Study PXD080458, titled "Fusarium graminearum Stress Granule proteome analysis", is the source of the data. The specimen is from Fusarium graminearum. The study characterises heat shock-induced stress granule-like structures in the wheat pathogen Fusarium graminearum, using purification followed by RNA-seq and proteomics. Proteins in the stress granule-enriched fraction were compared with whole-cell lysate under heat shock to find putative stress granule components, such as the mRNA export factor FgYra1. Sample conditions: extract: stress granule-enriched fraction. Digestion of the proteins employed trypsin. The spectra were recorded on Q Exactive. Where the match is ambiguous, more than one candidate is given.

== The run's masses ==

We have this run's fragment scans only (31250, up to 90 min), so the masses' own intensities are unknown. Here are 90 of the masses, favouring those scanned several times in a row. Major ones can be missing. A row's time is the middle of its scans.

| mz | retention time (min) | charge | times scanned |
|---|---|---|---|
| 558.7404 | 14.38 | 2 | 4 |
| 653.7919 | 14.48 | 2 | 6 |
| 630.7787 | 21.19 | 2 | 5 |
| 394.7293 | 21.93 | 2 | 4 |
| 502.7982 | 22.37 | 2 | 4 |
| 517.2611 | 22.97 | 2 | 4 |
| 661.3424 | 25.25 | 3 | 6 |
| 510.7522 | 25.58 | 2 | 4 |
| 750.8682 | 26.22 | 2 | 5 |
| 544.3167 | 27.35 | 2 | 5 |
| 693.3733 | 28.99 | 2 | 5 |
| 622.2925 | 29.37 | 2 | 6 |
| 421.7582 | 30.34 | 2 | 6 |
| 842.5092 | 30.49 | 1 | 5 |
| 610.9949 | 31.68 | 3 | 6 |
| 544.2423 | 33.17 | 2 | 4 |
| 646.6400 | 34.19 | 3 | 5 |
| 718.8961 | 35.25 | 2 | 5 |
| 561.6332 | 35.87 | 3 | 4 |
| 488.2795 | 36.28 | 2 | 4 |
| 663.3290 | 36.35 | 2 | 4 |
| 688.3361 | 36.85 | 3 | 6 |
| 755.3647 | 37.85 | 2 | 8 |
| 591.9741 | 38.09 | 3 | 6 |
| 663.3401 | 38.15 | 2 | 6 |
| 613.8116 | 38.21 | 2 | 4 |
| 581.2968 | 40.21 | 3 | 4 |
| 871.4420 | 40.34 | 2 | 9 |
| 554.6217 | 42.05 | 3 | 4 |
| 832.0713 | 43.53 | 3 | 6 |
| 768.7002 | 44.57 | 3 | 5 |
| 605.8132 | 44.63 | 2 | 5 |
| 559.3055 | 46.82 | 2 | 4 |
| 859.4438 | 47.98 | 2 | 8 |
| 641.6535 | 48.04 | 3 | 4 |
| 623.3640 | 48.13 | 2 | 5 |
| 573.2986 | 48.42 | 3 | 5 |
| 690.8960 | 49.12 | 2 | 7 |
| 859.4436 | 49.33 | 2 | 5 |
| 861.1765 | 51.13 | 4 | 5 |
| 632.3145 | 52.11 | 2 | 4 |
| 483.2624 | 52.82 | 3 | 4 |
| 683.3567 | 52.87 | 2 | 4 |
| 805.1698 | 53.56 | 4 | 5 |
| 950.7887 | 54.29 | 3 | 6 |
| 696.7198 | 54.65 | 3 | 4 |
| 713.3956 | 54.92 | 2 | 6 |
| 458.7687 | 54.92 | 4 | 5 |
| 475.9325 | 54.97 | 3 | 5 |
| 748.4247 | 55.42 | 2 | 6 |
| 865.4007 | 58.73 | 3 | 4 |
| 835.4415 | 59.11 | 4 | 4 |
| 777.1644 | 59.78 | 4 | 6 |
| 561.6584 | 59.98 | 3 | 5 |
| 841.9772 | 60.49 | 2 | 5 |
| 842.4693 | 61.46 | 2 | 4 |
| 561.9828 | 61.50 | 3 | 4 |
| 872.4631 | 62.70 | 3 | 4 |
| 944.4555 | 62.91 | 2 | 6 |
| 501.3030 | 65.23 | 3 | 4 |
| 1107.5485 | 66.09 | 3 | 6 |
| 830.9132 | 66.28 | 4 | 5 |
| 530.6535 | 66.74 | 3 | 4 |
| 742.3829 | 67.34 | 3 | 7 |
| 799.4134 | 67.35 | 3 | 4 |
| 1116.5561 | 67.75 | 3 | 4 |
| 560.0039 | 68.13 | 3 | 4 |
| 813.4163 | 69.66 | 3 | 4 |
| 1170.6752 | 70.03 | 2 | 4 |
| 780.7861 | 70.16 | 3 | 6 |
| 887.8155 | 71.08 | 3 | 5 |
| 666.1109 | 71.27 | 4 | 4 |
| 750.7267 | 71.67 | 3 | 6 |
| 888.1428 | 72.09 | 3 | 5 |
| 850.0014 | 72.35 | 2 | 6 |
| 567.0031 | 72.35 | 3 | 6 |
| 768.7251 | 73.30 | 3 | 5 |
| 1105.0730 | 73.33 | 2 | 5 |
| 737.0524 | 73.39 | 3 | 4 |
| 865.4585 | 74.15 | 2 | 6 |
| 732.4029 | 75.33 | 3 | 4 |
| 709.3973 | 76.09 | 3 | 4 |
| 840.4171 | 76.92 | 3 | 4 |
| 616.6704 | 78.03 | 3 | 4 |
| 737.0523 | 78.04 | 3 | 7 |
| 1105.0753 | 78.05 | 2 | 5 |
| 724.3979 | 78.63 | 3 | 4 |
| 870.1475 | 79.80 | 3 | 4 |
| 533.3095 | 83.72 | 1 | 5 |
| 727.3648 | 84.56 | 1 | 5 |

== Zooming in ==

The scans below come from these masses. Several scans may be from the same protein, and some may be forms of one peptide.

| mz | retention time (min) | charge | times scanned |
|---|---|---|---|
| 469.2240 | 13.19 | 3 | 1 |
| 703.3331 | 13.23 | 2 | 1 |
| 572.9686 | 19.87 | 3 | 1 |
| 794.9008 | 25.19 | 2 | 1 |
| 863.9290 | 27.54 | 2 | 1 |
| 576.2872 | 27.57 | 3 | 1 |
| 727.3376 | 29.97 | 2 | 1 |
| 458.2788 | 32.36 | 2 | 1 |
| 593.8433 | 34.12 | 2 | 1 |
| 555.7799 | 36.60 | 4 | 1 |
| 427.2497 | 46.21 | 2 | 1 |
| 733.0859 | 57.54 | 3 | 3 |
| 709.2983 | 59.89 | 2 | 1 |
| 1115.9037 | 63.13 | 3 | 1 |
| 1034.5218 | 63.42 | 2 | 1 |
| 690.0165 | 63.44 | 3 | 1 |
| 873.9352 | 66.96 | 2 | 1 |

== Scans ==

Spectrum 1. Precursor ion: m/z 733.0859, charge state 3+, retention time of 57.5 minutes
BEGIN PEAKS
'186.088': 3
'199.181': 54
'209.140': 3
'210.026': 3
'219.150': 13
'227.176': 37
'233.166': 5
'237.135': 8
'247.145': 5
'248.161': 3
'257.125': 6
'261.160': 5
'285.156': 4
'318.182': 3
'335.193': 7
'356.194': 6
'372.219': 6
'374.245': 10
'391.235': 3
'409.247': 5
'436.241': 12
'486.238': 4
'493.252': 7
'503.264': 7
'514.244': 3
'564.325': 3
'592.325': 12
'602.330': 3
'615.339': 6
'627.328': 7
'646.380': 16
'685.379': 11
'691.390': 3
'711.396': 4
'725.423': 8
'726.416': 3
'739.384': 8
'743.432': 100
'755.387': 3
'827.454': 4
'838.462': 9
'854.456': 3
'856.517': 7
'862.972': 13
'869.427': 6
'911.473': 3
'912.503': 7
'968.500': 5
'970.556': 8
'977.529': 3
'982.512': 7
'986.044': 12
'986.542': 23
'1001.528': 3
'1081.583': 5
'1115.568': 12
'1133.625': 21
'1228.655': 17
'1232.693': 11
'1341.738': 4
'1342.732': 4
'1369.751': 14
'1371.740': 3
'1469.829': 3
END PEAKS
Ranked matches: {"ILFVANAVHVYNIPPLTSTK": "99%"}
Peak assignments:
ion	m/z
internal-AN	186.09
a2	199.18
internal-VH-CO	209.14
internal-FV-CO	219.15
b2	227.18
internal-LF-CO	233.17
internal-VH	237.14
internal-FV	247.15
y2	248.16
internal-ANA	257.13
internal-LF	261.16
internal-VAN	285.16
internal-FVA	318.18
y3	335.19
internal-VANA	356.19
y7++	372.22
b3	374.25
internal-PPLT	409.25
y4	436.24
internal-HVYN	514.24
y6	646.38
y12++	685.38
y7-H2O	725.42
y7	743.43
y15++	827.45
y16-NH3++	854.46
y8	856.52
y16++	862.97
y17++	912.50
y9	970.56
y18-NH3++	977.53
y18++	986.04
y18++ isotope	986.54
y10	1133.63
y11	1232.69
b12	1341.74
b12 isotope	1342.73
y12	1369.75

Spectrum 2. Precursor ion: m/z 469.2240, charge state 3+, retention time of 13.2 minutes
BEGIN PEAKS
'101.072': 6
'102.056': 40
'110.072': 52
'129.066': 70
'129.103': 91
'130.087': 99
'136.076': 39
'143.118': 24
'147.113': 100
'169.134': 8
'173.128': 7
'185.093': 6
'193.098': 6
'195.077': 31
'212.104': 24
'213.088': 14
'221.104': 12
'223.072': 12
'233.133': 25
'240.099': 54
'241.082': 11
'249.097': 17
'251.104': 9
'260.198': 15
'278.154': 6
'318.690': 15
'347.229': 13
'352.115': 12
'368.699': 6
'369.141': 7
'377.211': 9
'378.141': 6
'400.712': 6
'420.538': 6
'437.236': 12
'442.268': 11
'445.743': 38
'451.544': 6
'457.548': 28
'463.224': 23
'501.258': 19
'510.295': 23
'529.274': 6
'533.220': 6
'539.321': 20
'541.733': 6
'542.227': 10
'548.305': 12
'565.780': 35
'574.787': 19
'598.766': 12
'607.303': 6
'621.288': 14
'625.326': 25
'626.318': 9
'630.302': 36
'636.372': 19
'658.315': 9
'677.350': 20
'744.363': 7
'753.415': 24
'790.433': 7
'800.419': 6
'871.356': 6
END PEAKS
Ranked matches: {"EQEEHKDYSLK": "99%"}
Peak assignments:
ion	m/z
Q immonium	101.07
a1	102.06
H immonium	110.07
y1-H2O	129.10
y1-NH3	130.09
Y immonium	136.08
y1	147.11
b2-H2O	240.10
b2-NH3	241.08
internal-YS	251.10
y2	260.20
y3	347.23
y6-NH3++	368.70
b3-H2O	369.14
y6++	377.21
y7-NH3++	437.24
y7++	445.74
precursor-H2O+++	463.22
y8-H2O++	501.26
y4	510.30
y9-H2O++	565.78
y9++	574.79
y5-H2O	607.30
y5	625.33
y10-NH3++	630.30
y6	753.42

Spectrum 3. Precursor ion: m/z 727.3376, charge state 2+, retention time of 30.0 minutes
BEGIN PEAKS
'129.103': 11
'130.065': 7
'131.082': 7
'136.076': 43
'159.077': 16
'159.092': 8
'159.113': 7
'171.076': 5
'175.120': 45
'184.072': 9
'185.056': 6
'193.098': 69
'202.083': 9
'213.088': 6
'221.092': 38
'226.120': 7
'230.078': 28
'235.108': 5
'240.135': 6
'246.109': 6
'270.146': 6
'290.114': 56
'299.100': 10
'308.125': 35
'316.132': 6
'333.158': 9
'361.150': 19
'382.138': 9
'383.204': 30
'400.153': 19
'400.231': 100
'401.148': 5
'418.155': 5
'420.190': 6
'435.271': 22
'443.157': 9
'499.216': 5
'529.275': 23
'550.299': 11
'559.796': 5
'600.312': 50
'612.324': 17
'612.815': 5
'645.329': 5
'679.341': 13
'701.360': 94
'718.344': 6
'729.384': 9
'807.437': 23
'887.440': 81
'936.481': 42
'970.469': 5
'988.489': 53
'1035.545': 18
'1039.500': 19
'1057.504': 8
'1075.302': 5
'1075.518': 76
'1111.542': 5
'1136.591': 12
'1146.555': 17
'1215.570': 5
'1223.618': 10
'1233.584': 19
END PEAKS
Ranked matches: {"GYSASTWTAEPQR": "99%"}
Peak assignments:
ion	m/z
internal-SA-CO	131.08
Y immonium	136.08
internal-SA	159.08
W immonium	159.09
y1	175.12
a2	193.10
b2	221.09
internal-PQ	226.12
internal-SAS	246.11
b3-H2O	290.11
b3	308.13
b4-H2O	361.15
y3-NH3	383.20
y3	400.23
y4	529.28
y5	600.31
y6	701.36
y7	887.44
y8-H2O	970.47
y8	988.49
y9-H2O	1057.50
y9	1075.52
y10	1146.56
y11-H2O	1215.57
y11	1233.58

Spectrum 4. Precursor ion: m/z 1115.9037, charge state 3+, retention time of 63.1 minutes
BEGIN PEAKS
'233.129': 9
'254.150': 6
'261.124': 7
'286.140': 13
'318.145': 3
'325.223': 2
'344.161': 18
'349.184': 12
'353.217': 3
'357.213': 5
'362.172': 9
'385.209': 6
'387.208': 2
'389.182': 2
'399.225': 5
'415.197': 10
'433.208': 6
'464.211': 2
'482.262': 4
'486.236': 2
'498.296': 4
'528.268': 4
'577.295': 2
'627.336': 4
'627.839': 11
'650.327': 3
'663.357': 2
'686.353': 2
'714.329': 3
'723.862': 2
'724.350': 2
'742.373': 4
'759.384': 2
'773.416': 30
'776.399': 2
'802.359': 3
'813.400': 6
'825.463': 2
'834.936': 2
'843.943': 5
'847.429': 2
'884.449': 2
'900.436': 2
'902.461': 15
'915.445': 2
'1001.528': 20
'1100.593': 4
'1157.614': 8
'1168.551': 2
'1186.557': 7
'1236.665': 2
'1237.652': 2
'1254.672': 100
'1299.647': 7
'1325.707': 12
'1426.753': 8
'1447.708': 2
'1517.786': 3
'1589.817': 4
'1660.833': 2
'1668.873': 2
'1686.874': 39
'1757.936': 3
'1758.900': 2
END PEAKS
Ranked matches: {"VDAVLEDASTGQLFAAAPYTAPGVVEPVLDSSR": "99%"}
Peak assignments:
ion	m/z
internal-PY-CO	233.13
internal-PGV	254.15
internal-PY	261.12
b3	286.14
internal-PYT-H2O	344.16
y3	349.18
internal-PGVV	353.22
a4	357.21
internal-PYT	362.17
b4	385.21
y7++	387.21
internal-DAVL	399.23
internal-APYT	433.21
y4	464.21
internal-PGVVE	482.26
b5	498.30
y5	577.30
b6	627.34
y12++	627.84
y13++	663.36
b7-H2O	724.35
y7	773.42
b8	813.40
y16-H2O++	834.94
y16++	843.94
y8-H2O	884.45
b9	900.44
y8	902.46
y9	1001.53
y10	1100.59
y11	1157.61
b12-H2O	1168.55
b12	1186.56
y12-H2O	1236.67
y12-NH3	1237.65
y12	1254.67
b13	1299.65
y13	1325.71
y14	1426.75
y15	1589.82
y16-H2O	1668.87
y16	1686.87

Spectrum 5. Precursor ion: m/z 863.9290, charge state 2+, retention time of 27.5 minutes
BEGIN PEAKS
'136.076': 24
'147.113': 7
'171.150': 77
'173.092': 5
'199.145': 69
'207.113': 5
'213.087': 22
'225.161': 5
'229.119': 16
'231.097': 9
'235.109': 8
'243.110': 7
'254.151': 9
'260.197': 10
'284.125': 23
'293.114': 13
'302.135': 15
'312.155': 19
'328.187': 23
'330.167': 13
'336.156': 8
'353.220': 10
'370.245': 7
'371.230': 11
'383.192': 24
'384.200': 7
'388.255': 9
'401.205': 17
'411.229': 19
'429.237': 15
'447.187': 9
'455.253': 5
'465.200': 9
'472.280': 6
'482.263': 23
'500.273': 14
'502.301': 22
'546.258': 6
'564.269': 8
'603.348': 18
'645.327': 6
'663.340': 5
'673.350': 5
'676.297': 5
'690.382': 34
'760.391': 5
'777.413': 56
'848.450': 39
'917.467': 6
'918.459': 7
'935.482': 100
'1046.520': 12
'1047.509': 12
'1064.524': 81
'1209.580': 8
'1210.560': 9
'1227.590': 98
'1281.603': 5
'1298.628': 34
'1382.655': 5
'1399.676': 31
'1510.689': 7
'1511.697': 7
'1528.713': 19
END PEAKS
Ranked matches: {"VVETAYESASSTNQLK": "99%"}
Peak assignments:
ion	m/z
Y immonium	136.08
y1	147.11
a2	171.15
internal-TA	173.09
b2	199.15
internal-AY-CO	207.11
internal-ET-H2O	213.09
internal-VE	229.12
internal-ET	231.10
internal-AY	235.11
internal-NQ	243.11
y2	260.20
internal-ETA-H2O	284.13
internal-YE	293.11
internal-ETA	302.14
internal-VET-H2O	312.16
b3	328.19
internal-VET	330.17
internal-TAY	336.16
y3-H2O	370.25
y3-NH3	371.23
y3	388.26
internal-VETA	401.21
b4-H2O	411.23
b4	429.24
internal-ETAY	465.20
a5	472.28
b5-H2O	482.26
b5	500.27
y4	502.30
y5	603.35
b6-H2O	645.33
b6	663.34
y6-NH3	673.35
y6	690.38
y7-NH3	760.39
y7	777.41
y8	848.45
y9-H2O	917.47
y9-NH3	918.46
y9	935.48
y10-H2O	1046.52
y10	1064.52
y11-H2O	1209.58
y11-NH3	1210.56
y11	1227.59
y12-NH3	1281.60
y12	1298.63
y13-NH3	1382.66
y13	1399.68
y14-NH3	1511.70
y14	1528.71

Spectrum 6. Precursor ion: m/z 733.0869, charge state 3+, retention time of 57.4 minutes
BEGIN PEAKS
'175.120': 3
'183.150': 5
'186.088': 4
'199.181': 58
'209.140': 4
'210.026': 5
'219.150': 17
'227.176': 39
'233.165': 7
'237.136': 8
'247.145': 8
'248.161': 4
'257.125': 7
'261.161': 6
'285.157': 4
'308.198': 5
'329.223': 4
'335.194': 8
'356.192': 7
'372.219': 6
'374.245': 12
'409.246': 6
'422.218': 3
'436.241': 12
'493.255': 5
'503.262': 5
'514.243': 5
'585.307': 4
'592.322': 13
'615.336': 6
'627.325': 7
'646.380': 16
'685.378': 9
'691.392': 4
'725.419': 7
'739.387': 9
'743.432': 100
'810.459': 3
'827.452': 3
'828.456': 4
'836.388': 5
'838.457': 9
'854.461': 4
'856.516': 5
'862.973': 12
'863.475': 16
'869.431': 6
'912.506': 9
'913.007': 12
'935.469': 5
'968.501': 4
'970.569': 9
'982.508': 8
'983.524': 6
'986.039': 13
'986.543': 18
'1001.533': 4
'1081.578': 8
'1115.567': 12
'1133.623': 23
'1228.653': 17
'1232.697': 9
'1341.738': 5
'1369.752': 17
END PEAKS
The same precursor as scan 1 and at about the same time. Recurring here: that scan's y10, y11, y12, y12++, y15++, y16++, y17++ and y18++.
Ranked matches: {"ILFVANAVHVYNIPPLTSTK": "99%"}
Peak assignments:
ion	m/z
internal-AN	186.09
a2	199.18
internal-VH-CO	209.14
internal-FV-CO	219.15
b2	227.18
internal-LF-CO	233.17
internal-VH	237.14
internal-FV	247.15
y2	248.16
internal-ANA	257.13
internal-LF	261.16
internal-VAN	285.16
internal-IPP	308.20
y3	335.19
internal-VANA	356.19
y7++	372.22
b3	374.25
internal-PPLT	409.25
internal-NAVH	422.22
y4	436.24
internal-HVYN	514.24
y6	646.38
y12++	685.38
y7-H2O	725.42
y7	743.43
y15++	827.45
y16-NH3++	854.46
y8	856.52
y16++	862.97
y16++ isotope	863.48
y17++	912.51
y17++ isotope	913.01
y18++	986.04
y18++ isotope	986.54
y10	1133.62
y11	1232.70
b12	1341.74
y12	1369.75

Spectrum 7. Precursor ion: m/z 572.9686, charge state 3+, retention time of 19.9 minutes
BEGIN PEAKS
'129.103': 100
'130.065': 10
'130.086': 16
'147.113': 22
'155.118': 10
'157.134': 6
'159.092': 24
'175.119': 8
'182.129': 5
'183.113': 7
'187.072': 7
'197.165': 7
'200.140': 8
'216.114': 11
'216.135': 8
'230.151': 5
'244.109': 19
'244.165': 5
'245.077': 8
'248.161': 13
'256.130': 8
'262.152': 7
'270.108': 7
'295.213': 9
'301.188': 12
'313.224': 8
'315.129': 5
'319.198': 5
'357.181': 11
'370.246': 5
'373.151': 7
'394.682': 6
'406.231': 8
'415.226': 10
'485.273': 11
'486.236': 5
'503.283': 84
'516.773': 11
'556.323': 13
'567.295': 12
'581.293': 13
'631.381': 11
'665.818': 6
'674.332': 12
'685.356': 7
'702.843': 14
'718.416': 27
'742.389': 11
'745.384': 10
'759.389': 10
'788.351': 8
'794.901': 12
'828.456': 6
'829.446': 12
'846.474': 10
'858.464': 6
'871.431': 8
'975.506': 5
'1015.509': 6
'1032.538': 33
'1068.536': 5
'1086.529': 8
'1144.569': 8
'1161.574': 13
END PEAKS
Ranked matches: {"KALGWEGEQSKPSATK": "99%"}
Peak assignments:
ion	m/z
y1-H2O	129.10
y1-NH3	130.09
y1	147.11
W immonium	159.09
b2-H2O	182.13
b2-NH3	183.11
internal-EG	187.07
b2	200.14
internal-GW-CO	216.11
internal-SK	216.14
y2-H2O	230.15
internal-GW	244.11
y2	248.16
internal-PSA	256.13
b3-H2O	295.21
y3-H2O	301.19
b3	313.22
internal-GEQ	315.13
y3	319.20
internal-PSAT	357.18
b4	370.25
internal-GWE	373.15
y4	406.23
y8-NH3++	415.23
y5-H2O	485.27
internal-LGWE	486.24
y5	503.28
y10++	516.77
b5	556.32
precursor-NH3+++	567.30
y11++	581.29
y6	631.38
y12-NH3++	665.82
y12++	674.33
y13++	702.84
y7	718.42
b7	742.39
y14++	759.39
y15++	794.90
y8-H2O	828.46
y8-NH3	829.45
y8	846.47
b8	871.43
y9	975.51
y10-NH3	1015.51
y10	1032.54
b10	1086.53
y11	1161.57

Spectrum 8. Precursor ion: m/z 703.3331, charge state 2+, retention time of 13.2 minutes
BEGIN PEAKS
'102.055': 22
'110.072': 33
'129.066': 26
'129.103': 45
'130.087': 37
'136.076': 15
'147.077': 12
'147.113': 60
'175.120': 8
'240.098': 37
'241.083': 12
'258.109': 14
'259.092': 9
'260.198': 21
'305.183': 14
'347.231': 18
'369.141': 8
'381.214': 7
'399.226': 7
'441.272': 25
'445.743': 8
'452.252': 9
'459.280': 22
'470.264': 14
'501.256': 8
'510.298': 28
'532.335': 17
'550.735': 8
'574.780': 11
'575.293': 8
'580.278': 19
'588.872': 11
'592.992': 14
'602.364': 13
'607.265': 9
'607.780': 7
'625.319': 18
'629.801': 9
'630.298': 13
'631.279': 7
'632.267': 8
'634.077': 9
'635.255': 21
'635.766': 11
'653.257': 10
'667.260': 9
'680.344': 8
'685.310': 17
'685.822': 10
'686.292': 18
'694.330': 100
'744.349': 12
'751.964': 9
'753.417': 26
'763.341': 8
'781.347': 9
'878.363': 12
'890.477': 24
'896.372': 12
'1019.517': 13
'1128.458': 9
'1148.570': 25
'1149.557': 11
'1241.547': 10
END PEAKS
Same neutral mass as scan 2, at another charge and at about the same time. Recurring here: that scan's y1, y2, y3, y4, y5, y6, y7++ and y9++.
Ranked matches: {"EQEEHKDYSLK": "99%"}
Peak assignments:
ion	m/z
a1	102.06
H immonium	110.07
y1-H2O	129.10
y1-NH3	130.09
Y immonium	136.08
y1	147.11
b2-H2O	240.10
b2-NH3	241.08
b2	258.11
internal-EE	259.09
y2	260.20
y3	347.23
b3-H2O	369.14
y7++	445.74
y8-H2O++	501.26
y4	510.30
y9++	574.78
y5	625.32
y10-H2O++	629.80
y10-NH3++	630.30
b5	653.26
precursor-H2O++	694.33
y6	753.42
b6-H2O	763.34
b6	781.35
b7-H2O	878.36
y7	890.48
b7	896.37
y8	1019.52
b9-H2O	1128.46
y9	1148.57
b10-H2O	1241.55

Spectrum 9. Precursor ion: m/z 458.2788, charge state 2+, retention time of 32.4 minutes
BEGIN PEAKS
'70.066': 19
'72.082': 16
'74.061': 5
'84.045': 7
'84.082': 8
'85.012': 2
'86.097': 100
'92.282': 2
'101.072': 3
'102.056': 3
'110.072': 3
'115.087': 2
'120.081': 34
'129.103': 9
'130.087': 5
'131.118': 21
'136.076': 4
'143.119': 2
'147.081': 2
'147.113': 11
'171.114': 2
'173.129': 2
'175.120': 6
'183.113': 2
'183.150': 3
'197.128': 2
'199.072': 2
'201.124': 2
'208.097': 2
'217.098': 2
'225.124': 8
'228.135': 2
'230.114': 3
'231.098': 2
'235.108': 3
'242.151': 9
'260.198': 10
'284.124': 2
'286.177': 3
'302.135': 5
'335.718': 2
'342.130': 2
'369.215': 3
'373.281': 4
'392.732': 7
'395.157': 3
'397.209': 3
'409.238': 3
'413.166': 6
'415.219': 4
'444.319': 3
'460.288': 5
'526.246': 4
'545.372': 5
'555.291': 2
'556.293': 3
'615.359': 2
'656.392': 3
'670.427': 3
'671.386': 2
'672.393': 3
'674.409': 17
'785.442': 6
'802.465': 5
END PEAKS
Ranked matches: {"LQETALLK": "99%"}
Peak assignments:
ion	m/z
T immonium	74.06
E-H2O immonium	84.05
K-NH3 immonium	84.08
L/I immonium	86.10
Q immonium	101.07
E immonium	102.06
y1-H2O	129.10
y1-NH3	130.09
y1	147.11
b2-NH3	225.12
internal-ET	231.10
b2	242.15
y2	260.20
internal-ETA-H2O	284.12
internal-TAL	286.18
internal-ETA	302.14
y3	373.28
y7-H2O++	392.73
internal-ETAL	415.22
y4	444.32
b5-NH3	526.25
y5	545.37
y6-H2O	656.39
y6	674.41
y7-NH3	785.44
y7	802.47

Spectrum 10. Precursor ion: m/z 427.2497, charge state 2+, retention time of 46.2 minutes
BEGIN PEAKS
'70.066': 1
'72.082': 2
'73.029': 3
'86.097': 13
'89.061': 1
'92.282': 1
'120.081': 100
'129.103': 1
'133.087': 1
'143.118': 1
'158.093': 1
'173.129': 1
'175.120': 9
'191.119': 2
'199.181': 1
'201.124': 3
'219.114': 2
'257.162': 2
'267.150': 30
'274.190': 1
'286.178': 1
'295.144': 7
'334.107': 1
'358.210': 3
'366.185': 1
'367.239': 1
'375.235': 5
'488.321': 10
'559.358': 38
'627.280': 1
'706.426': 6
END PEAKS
Ranked matches: {"FFALTVR": "99%"}
Peak assignments:
ion	m/z
V immonium	72.08
L/I immonium	86.10
F immonium	120.08
y1-NH3	158.09
internal-TV-CO	173.13
y1	175.12
internal-FA-CO	191.12
internal-TV	201.12
internal-FA	219.11
y2-NH3	257.16
a2	267.15
y2	274.19
internal-ALT	286.18
b2	295.14
y3-NH3	358.21
b3	366.19
y3	375.24
y4	488.32
y5	559.36
y6	706.43

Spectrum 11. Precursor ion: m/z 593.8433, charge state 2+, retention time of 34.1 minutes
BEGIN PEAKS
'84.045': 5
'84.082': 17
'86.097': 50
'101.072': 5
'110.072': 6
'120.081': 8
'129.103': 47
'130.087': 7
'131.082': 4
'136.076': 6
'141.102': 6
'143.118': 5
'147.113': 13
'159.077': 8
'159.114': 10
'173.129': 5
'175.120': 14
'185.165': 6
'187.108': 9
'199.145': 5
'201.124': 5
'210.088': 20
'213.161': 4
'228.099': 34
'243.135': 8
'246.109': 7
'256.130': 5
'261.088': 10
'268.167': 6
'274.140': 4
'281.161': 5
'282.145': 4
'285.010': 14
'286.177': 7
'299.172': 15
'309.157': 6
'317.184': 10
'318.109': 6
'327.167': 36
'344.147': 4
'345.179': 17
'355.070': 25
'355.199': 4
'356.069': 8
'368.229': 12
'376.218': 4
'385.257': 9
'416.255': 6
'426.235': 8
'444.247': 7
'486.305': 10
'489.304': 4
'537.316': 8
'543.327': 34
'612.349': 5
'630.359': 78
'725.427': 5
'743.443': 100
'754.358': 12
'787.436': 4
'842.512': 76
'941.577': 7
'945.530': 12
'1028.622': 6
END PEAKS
Ranked matches: {"ASSVVISGTPIR": "99%"}
Peak assignments:
ion	m/z
L/I immonium	86.10
a2	131.08
b2	159.08
internal-SV-CO	159.11
internal-IS-CO	173.13
y1	175.12
internal-VI-CO	185.17
internal-SV	187.11
internal-VV	199.15
internal-IS	201.12
internal-VI	213.16
b3-H2O	228.10
b3	246.11
internal-GTP	256.13
internal-SVV-H2O	268.17
internal-SSV	274.14
internal-SVV	286.18
a4	317.18
b4-H2O	327.17
b4	345.18
y3-NH3	368.23
y3	385.26
a5	416.26
b5-H2O	426.24
b5	444.25
y4	486.31
y5	543.33
y6-H2O	612.35
y6	630.36
y7-H2O	725.43
y7	743.44
y8	842.51
y9	941.58
y10	1028.62

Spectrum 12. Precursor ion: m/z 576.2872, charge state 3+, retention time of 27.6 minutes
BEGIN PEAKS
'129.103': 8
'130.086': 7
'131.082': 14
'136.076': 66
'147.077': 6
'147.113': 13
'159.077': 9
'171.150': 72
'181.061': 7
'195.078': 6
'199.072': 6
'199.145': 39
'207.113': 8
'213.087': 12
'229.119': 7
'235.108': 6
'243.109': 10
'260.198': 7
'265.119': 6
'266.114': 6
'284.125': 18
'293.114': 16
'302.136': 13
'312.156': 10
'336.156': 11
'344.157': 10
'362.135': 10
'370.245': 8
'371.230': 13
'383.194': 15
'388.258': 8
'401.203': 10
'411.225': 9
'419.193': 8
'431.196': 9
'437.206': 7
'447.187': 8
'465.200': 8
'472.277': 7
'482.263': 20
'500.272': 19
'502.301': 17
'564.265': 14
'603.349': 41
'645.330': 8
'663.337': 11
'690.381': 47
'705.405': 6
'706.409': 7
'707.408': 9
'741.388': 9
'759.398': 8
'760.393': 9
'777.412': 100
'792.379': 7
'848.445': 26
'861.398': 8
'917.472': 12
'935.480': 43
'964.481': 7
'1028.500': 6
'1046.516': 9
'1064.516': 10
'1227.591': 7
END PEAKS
Same neutral mass as scan 5, in a different charge state and at about the same time. Shared peaks include that scan's y4, y5, y6, y7, y8, y9, y10 and y11.
Ranked matches: {"VVETAYESASSTNQLK": "99%"}
Peak assignments:
ion	m/z
y1-H2O	129.10
y1-NH3	130.09
internal-SA-CO	131.08
Y immonium	136.08
y1	147.11
internal-SA	159.08
a2	171.15
b2	199.15
internal-AY-CO	207.11
internal-VE	229.12
internal-AY	235.11
internal-NQ	243.11
y2	260.20
internal-YE-CO	265.12
internal-ETA-H2O	284.13
internal-YE	293.11
internal-ETA	302.14
internal-TAY	336.16
internal-TNQ	344.16
y3-H2O	370.25
y3-NH3	371.23
y3	388.26
internal-VETA	401.20
b4-H2O	411.23
internal-ETAY	465.20
a5	472.28
b5-H2O	482.26
b5	500.27
y4	502.30
y5	603.35
b6-H2O	645.33
b6	663.34
y6	690.38
y7-H2O	759.40
y7-NH3	760.39
y7	777.41
b7	792.38
y8	848.45
b8-H2O	861.40
y9-H2O	917.47
y9	935.48
y10-H2O	1046.52
y10	1064.52
y11	1227.59

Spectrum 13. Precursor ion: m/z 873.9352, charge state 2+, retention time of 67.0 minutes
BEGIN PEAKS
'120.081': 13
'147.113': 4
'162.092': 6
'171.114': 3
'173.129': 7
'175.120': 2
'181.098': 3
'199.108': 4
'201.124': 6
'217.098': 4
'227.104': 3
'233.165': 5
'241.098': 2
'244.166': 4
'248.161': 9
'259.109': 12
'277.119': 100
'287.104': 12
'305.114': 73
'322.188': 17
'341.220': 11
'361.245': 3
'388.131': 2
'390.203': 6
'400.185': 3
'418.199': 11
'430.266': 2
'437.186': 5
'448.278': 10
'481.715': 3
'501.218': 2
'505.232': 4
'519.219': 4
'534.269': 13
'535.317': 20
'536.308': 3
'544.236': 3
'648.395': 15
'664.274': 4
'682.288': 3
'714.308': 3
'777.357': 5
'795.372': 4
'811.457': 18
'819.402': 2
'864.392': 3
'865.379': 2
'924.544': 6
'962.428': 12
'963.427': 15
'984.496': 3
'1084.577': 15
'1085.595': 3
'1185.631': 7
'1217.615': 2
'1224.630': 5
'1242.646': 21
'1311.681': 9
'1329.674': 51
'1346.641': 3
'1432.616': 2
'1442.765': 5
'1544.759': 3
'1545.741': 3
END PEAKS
Ranked matches: no peptide assigned

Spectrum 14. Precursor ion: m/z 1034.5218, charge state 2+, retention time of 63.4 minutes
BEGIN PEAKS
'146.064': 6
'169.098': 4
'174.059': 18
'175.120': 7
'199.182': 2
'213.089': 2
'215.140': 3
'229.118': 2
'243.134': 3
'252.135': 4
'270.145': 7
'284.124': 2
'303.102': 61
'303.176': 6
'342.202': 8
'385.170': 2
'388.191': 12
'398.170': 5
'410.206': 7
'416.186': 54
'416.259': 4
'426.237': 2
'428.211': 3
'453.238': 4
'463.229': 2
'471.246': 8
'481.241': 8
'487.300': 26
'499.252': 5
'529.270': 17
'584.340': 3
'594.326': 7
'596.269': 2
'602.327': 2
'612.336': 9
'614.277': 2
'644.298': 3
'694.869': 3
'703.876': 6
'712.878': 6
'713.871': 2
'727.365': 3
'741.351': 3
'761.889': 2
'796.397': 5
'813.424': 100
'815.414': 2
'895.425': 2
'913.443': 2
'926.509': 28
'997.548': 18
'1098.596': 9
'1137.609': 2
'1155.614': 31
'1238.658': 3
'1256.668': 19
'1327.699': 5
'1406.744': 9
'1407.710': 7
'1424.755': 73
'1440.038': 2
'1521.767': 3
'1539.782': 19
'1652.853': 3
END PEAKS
Ranked matches: {"(ac)-MELLDPATGTALPNDAIQR": "99%"}
Peak assignments:
ion	m/z
a1	146.06
internal-PA	169.10
b1	174.06
y1	175.12
internal-DP	213.09
internal-EL-CO	215.14
internal-LD	229.12
internal-EL	243.13
internal-PAT-H2O	252.14
internal-PAT	270.15
internal-DPA	284.12
b2	303.10
y2	303.18
internal-LLD	342.20
internal-DPAT	385.17
a3	388.19
internal-PNDA	398.17
b3	416.19
y3	416.26
internal-ELLD	471.25
y4	487.30
internal-PATGTA	499.25
b4	529.27
y5	602.33
b5	644.30
y14-H2O++	703.88
y14++	712.88
b6	741.35
y7-NH3	796.40
y7	813.42
b8-H2O	895.43
b8	913.44
y8	926.51
y9	997.55
y10	1098.60
y11-H2O	1137.61
y11	1155.61
y12-H2O	1238.66
y12	1256.67
y13	1327.70
y14-H2O	1406.74
y14	1424.76
y15-H2O	1521.77
y15	1539.78
y16	1652.85

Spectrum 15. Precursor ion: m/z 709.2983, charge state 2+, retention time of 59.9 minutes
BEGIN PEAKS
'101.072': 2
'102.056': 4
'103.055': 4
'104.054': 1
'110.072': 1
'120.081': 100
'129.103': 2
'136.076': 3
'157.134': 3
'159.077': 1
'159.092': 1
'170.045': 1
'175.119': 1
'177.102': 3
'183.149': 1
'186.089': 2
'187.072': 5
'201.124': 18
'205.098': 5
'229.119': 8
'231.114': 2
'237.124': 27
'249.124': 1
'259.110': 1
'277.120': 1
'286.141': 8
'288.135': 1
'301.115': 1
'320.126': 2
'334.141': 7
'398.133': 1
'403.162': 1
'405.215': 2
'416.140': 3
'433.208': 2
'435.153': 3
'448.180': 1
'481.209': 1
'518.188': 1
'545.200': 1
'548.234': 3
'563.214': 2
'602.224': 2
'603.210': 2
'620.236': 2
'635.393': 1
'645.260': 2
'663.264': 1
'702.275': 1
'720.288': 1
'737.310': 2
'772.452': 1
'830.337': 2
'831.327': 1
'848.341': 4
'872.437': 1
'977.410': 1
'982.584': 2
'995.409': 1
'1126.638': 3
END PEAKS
Ranked matches: {"DLGFDDGQFGEFA": "99%"}
Peak assignments:
ion	m/z
Q immonium	101.07
E immonium	102.06
F immonium	120.08
internal-GE-CO	159.08
internal-GF-CO	177.10
internal-GQ	186.09
internal-GE	187.07
a2	201.12
internal-GF	205.10
b2	229.12
y2	237.12
internal-EF-CO	249.12
internal-EF-H2O	259.11
internal-EF	277.12
b3	286.14
internal-DGQ	301.12
internal-GFD	320.13
internal-FGE	334.14
a4	405.22
internal-DDGQ	416.14
b4	433.21
internal-GFDD	435.15
internal-DGQF	448.18
internal-FGEF	481.21
b5	548.23
b6-H2O	645.26
b6	663.26
b7-H2O	702.28
b7	720.29
b8-H2O	830.34
b8-NH3	831.33
b8	848.34
b9-H2O	977.41
b9	995.41

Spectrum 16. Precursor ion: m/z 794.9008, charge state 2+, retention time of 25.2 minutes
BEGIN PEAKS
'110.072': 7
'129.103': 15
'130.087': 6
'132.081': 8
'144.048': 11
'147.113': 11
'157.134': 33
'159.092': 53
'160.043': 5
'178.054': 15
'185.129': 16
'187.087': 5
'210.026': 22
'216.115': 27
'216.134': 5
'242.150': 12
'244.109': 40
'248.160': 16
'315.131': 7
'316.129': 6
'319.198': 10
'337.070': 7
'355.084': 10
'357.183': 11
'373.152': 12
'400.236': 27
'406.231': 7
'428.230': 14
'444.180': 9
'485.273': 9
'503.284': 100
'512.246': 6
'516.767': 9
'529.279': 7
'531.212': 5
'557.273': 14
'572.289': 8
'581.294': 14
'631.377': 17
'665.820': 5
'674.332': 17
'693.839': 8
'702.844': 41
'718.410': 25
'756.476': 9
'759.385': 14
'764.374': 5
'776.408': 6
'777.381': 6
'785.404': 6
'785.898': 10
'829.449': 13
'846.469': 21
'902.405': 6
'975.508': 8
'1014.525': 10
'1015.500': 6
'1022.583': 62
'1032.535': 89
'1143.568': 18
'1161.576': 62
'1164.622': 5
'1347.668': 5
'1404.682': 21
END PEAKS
Against scan 7, the neutral mass is about 128.10 Da lighter. Shared peaks include that scan's y9, y10, y10++, y11, y11++, y12++, y13++ and y14++. Shifted by that mass: scan 7's b3 to 185.13 (b2 here), b4 to 242.15 (b3 here), b5 to 428.23 (b4 here).
Ranked matches: {"ALGWEGEQSKPSATK": "99%"}
Peak assignments:
ion	m/z
y1-H2O	129.10
y1-NH3	130.09
y1	147.11
a2	157.13
W immonium	159.09
b2	185.13
internal-GW-CO	216.12
internal-SK	216.13
b3	242.15
internal-GW	244.11
y2	248.16
internal-GEQ	315.13
internal-WE	316.13
y3	319.20
internal-GWE	373.15
a4	400.24
y4	406.23
b4	428.23
y5-H2O	485.27
y5	503.28
y10++	516.77
a5	529.28
b5	557.27
y11-H2O++	572.29
y11++	581.29
y6	631.38
y12-NH3++	665.82
y12++	674.33
y13-H2O++	693.84
y13++	702.84
y7	718.41
y14++	759.39
precursor-H2O++	785.90
y8-NH3	829.45
y8	846.47
y9	975.51
y10-H2O	1014.53
y10-NH3	1015.50
y10	1032.54
y11-H2O	1143.57
y11	1161.58
y12	1347.67
y13	1404.68

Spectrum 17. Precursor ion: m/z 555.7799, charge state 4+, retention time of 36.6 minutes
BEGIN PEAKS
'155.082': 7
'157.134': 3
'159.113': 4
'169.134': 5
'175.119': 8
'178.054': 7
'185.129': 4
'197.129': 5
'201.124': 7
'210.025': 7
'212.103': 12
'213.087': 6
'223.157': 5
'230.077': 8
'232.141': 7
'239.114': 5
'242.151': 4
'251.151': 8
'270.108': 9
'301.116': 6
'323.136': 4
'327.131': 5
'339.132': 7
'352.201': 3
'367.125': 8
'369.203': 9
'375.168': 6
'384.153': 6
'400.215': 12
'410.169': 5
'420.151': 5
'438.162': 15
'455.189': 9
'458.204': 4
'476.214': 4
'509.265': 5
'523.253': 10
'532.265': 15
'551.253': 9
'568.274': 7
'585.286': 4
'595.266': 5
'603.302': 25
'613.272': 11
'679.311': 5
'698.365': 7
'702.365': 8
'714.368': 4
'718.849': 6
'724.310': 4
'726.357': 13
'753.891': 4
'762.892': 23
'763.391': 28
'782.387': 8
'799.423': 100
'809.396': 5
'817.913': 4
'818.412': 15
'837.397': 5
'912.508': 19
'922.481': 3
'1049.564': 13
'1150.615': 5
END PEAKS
Ranked matches: {"GPDNALQPNYTHLPVAYHGR": "99%"}
Peak assignments:
ion	m/z
b2	155.08
internal-AL-CO	157.13
internal-PV-CO	169.13
y1	175.12
internal-AL	185.13
internal-PV	197.13
internal-PN	212.10
internal-PD	213.09
internal-HL-CO	223.16
internal-DN	230.08
y2	232.14
internal-TH	239.11
internal-LQ	242.15
internal-HL	251.15
b3	270.11
internal-DNA	301.12
internal-PDN	327.13
internal-THL	352.20
b4-NH3	367.13
y3	369.20
internal-PNY	375.17
b4	384.15
y7++	400.22
b5-NH3	438.16
b5	455.19
internal-PNYT	476.21
y4	532.27
b6-NH3	551.25
b6	568.27
y5	603.30
internal-PNYTH	613.27
b7-NH3	679.31
y6	702.37
y12++	714.37
internal-PNYTHL	726.36
y13-H2O++	753.89
y13++	762.89
y13++ isotope	763.39
y7	799.42
y14-H2O++	817.91
y14-NH3++	818.41
y8	912.51
y9	1049.56
y10	1150.62

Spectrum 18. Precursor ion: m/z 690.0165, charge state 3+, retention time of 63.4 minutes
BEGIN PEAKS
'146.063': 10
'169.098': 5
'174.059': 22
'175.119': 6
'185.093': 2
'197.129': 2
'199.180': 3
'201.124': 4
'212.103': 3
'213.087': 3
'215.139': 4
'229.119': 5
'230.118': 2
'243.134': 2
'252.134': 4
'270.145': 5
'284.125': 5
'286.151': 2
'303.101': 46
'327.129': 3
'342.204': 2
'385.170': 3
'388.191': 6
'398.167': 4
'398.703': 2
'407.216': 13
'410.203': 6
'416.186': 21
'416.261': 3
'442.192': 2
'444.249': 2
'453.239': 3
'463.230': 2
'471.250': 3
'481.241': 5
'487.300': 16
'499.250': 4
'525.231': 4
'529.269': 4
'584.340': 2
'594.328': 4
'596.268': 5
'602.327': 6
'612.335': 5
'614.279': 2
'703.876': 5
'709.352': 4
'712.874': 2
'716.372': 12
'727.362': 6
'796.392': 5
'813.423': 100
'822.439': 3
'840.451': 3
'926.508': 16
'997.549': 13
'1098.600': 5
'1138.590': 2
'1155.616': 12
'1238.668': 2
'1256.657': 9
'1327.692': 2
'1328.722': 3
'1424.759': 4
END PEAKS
The same neutral mass as scan 14, in a different charge state and at about the same time. Recurring here: that scan's y8, y9, y10, y11, y12, y13, y14 and y14++.
Ranked matches: {"(ac)-MELLDPATGTALPNDAIQR": "99%"}
Peak assignments:
ion	m/z
a1	146.06
internal-PA	169.10
b1	174.06
y1	175.12
internal-DP-CO	185.09
internal-LD-CO	201.12
internal-PN	212.10
internal-DP	213.09
internal-EL-CO	215.14
internal-LD	229.12
internal-EL	243.13
internal-PAT-H2O	252.13
internal-PAT	270.15
internal-DPA	284.13
y2-NH3	286.15
b2	303.10
internal-PND	327.13
internal-LLD	342.20
internal-DPAT	385.17
a3	388.19
internal-PNDA	398.17
y7-NH3++	398.70
y7++	407.22
b3	416.19
y3	416.26
y4	487.30
internal-PATGTA	499.25
b4	529.27
y5	602.33
y14-H2O++	703.88
y14++	712.87
y6	716.37
y7-NH3	796.39
y7	813.42
y8	926.51
y9	997.55
y10	1098.60
y11-NH3	1138.59
y11	1155.62
y12	1256.66
y13	1327.69
y14	1424.76

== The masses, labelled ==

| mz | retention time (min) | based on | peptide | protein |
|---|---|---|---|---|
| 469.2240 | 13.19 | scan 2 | EQEEHKDYSLK | NECAP PHear domain-containing protein (A0A2H3H3D1) |
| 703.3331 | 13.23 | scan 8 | EQEEHKDYSLK | NECAP PHear domain-containing protein (A0A2H3H3D1) |
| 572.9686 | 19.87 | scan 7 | KALGWEGEQSKPSATK | NECAP PHear domain-containing protein (A0A2H3H3D1) |
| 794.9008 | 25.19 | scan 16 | ALGWEGEQSKPSATK | NECAP PHear domain-containing protein (A0A2H3H3D1) |
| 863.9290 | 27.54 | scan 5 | VVETAYESASSTNQLK | NECAP PHear domain-containing protein (A0A2H3H3D1) |
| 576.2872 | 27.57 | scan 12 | VVETAYESASSTNQLK | NECAP PHear domain-containing protein (A0A2H3H3D1) |
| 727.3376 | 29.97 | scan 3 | GYSASTWTAEPQR | NECAP PHear domain-containing protein (A0A2H3H3D1) |
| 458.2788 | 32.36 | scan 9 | LQETALLK | Fumarylacetoacetase (A0A4U9F6P4) |
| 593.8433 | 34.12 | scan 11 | ASSVVISGTPIR | Fumarylacetoacetase (A0A4U9F6P4) |
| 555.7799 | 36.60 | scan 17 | GPDNALQPNYTHLPVAYHGR | Fumarylacetoacetase (A0A4U9F6P4) |
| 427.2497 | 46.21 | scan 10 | FFALTVR | NECAP PHear domain-containing protein (A0A2H3H3D1) |
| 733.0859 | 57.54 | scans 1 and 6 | ILFVANAVHVYNIPPLTSTK | NECAP PHear domain-containing protein (A0A2H3H3D1) |
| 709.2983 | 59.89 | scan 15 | DLGFDDGQFGEFA | NECAP PHear domain-containing protein (A0A2H3H3D1) |
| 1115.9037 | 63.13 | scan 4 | VDAVLEDASTGQLFAAAPYTAPGVVEPVLDSSR | NECAP PHear domain-containing protein (A0A2H3H3D1) |
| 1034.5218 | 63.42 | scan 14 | (ac)-MELLDPATGTALPNDAIQR | NECAP PHear domain-containing protein (A0A2H3H3D1) |
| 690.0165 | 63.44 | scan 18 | (ac)-MELLDPATGTALPNDAIQR | NECAP PHear domain-containing protein (A0A2H3H3D1) |
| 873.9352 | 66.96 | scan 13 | no label | - |

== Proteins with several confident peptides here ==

- Scans 1, 2, 3, 4, 5, 6, 7, 8, 10, 12, 14, 15, 16 and 18: 10 peptides of NECAP PHear domain-containing protein (FUG_LOCUS18803, A0A2H3H3D1, Gibberella zeae). These scans cover residues 1-52, 61-116, 147-173 and 242-254 of its 254 residues.
- Scans 9, 11 and 17: 3 peptides of Fumarylacetoacetase (FUG_LOCUS220918, A0A4U9F6P4, Gibberella zeae). These scans cover residues 108-115 and 149-180 of its 426 residues.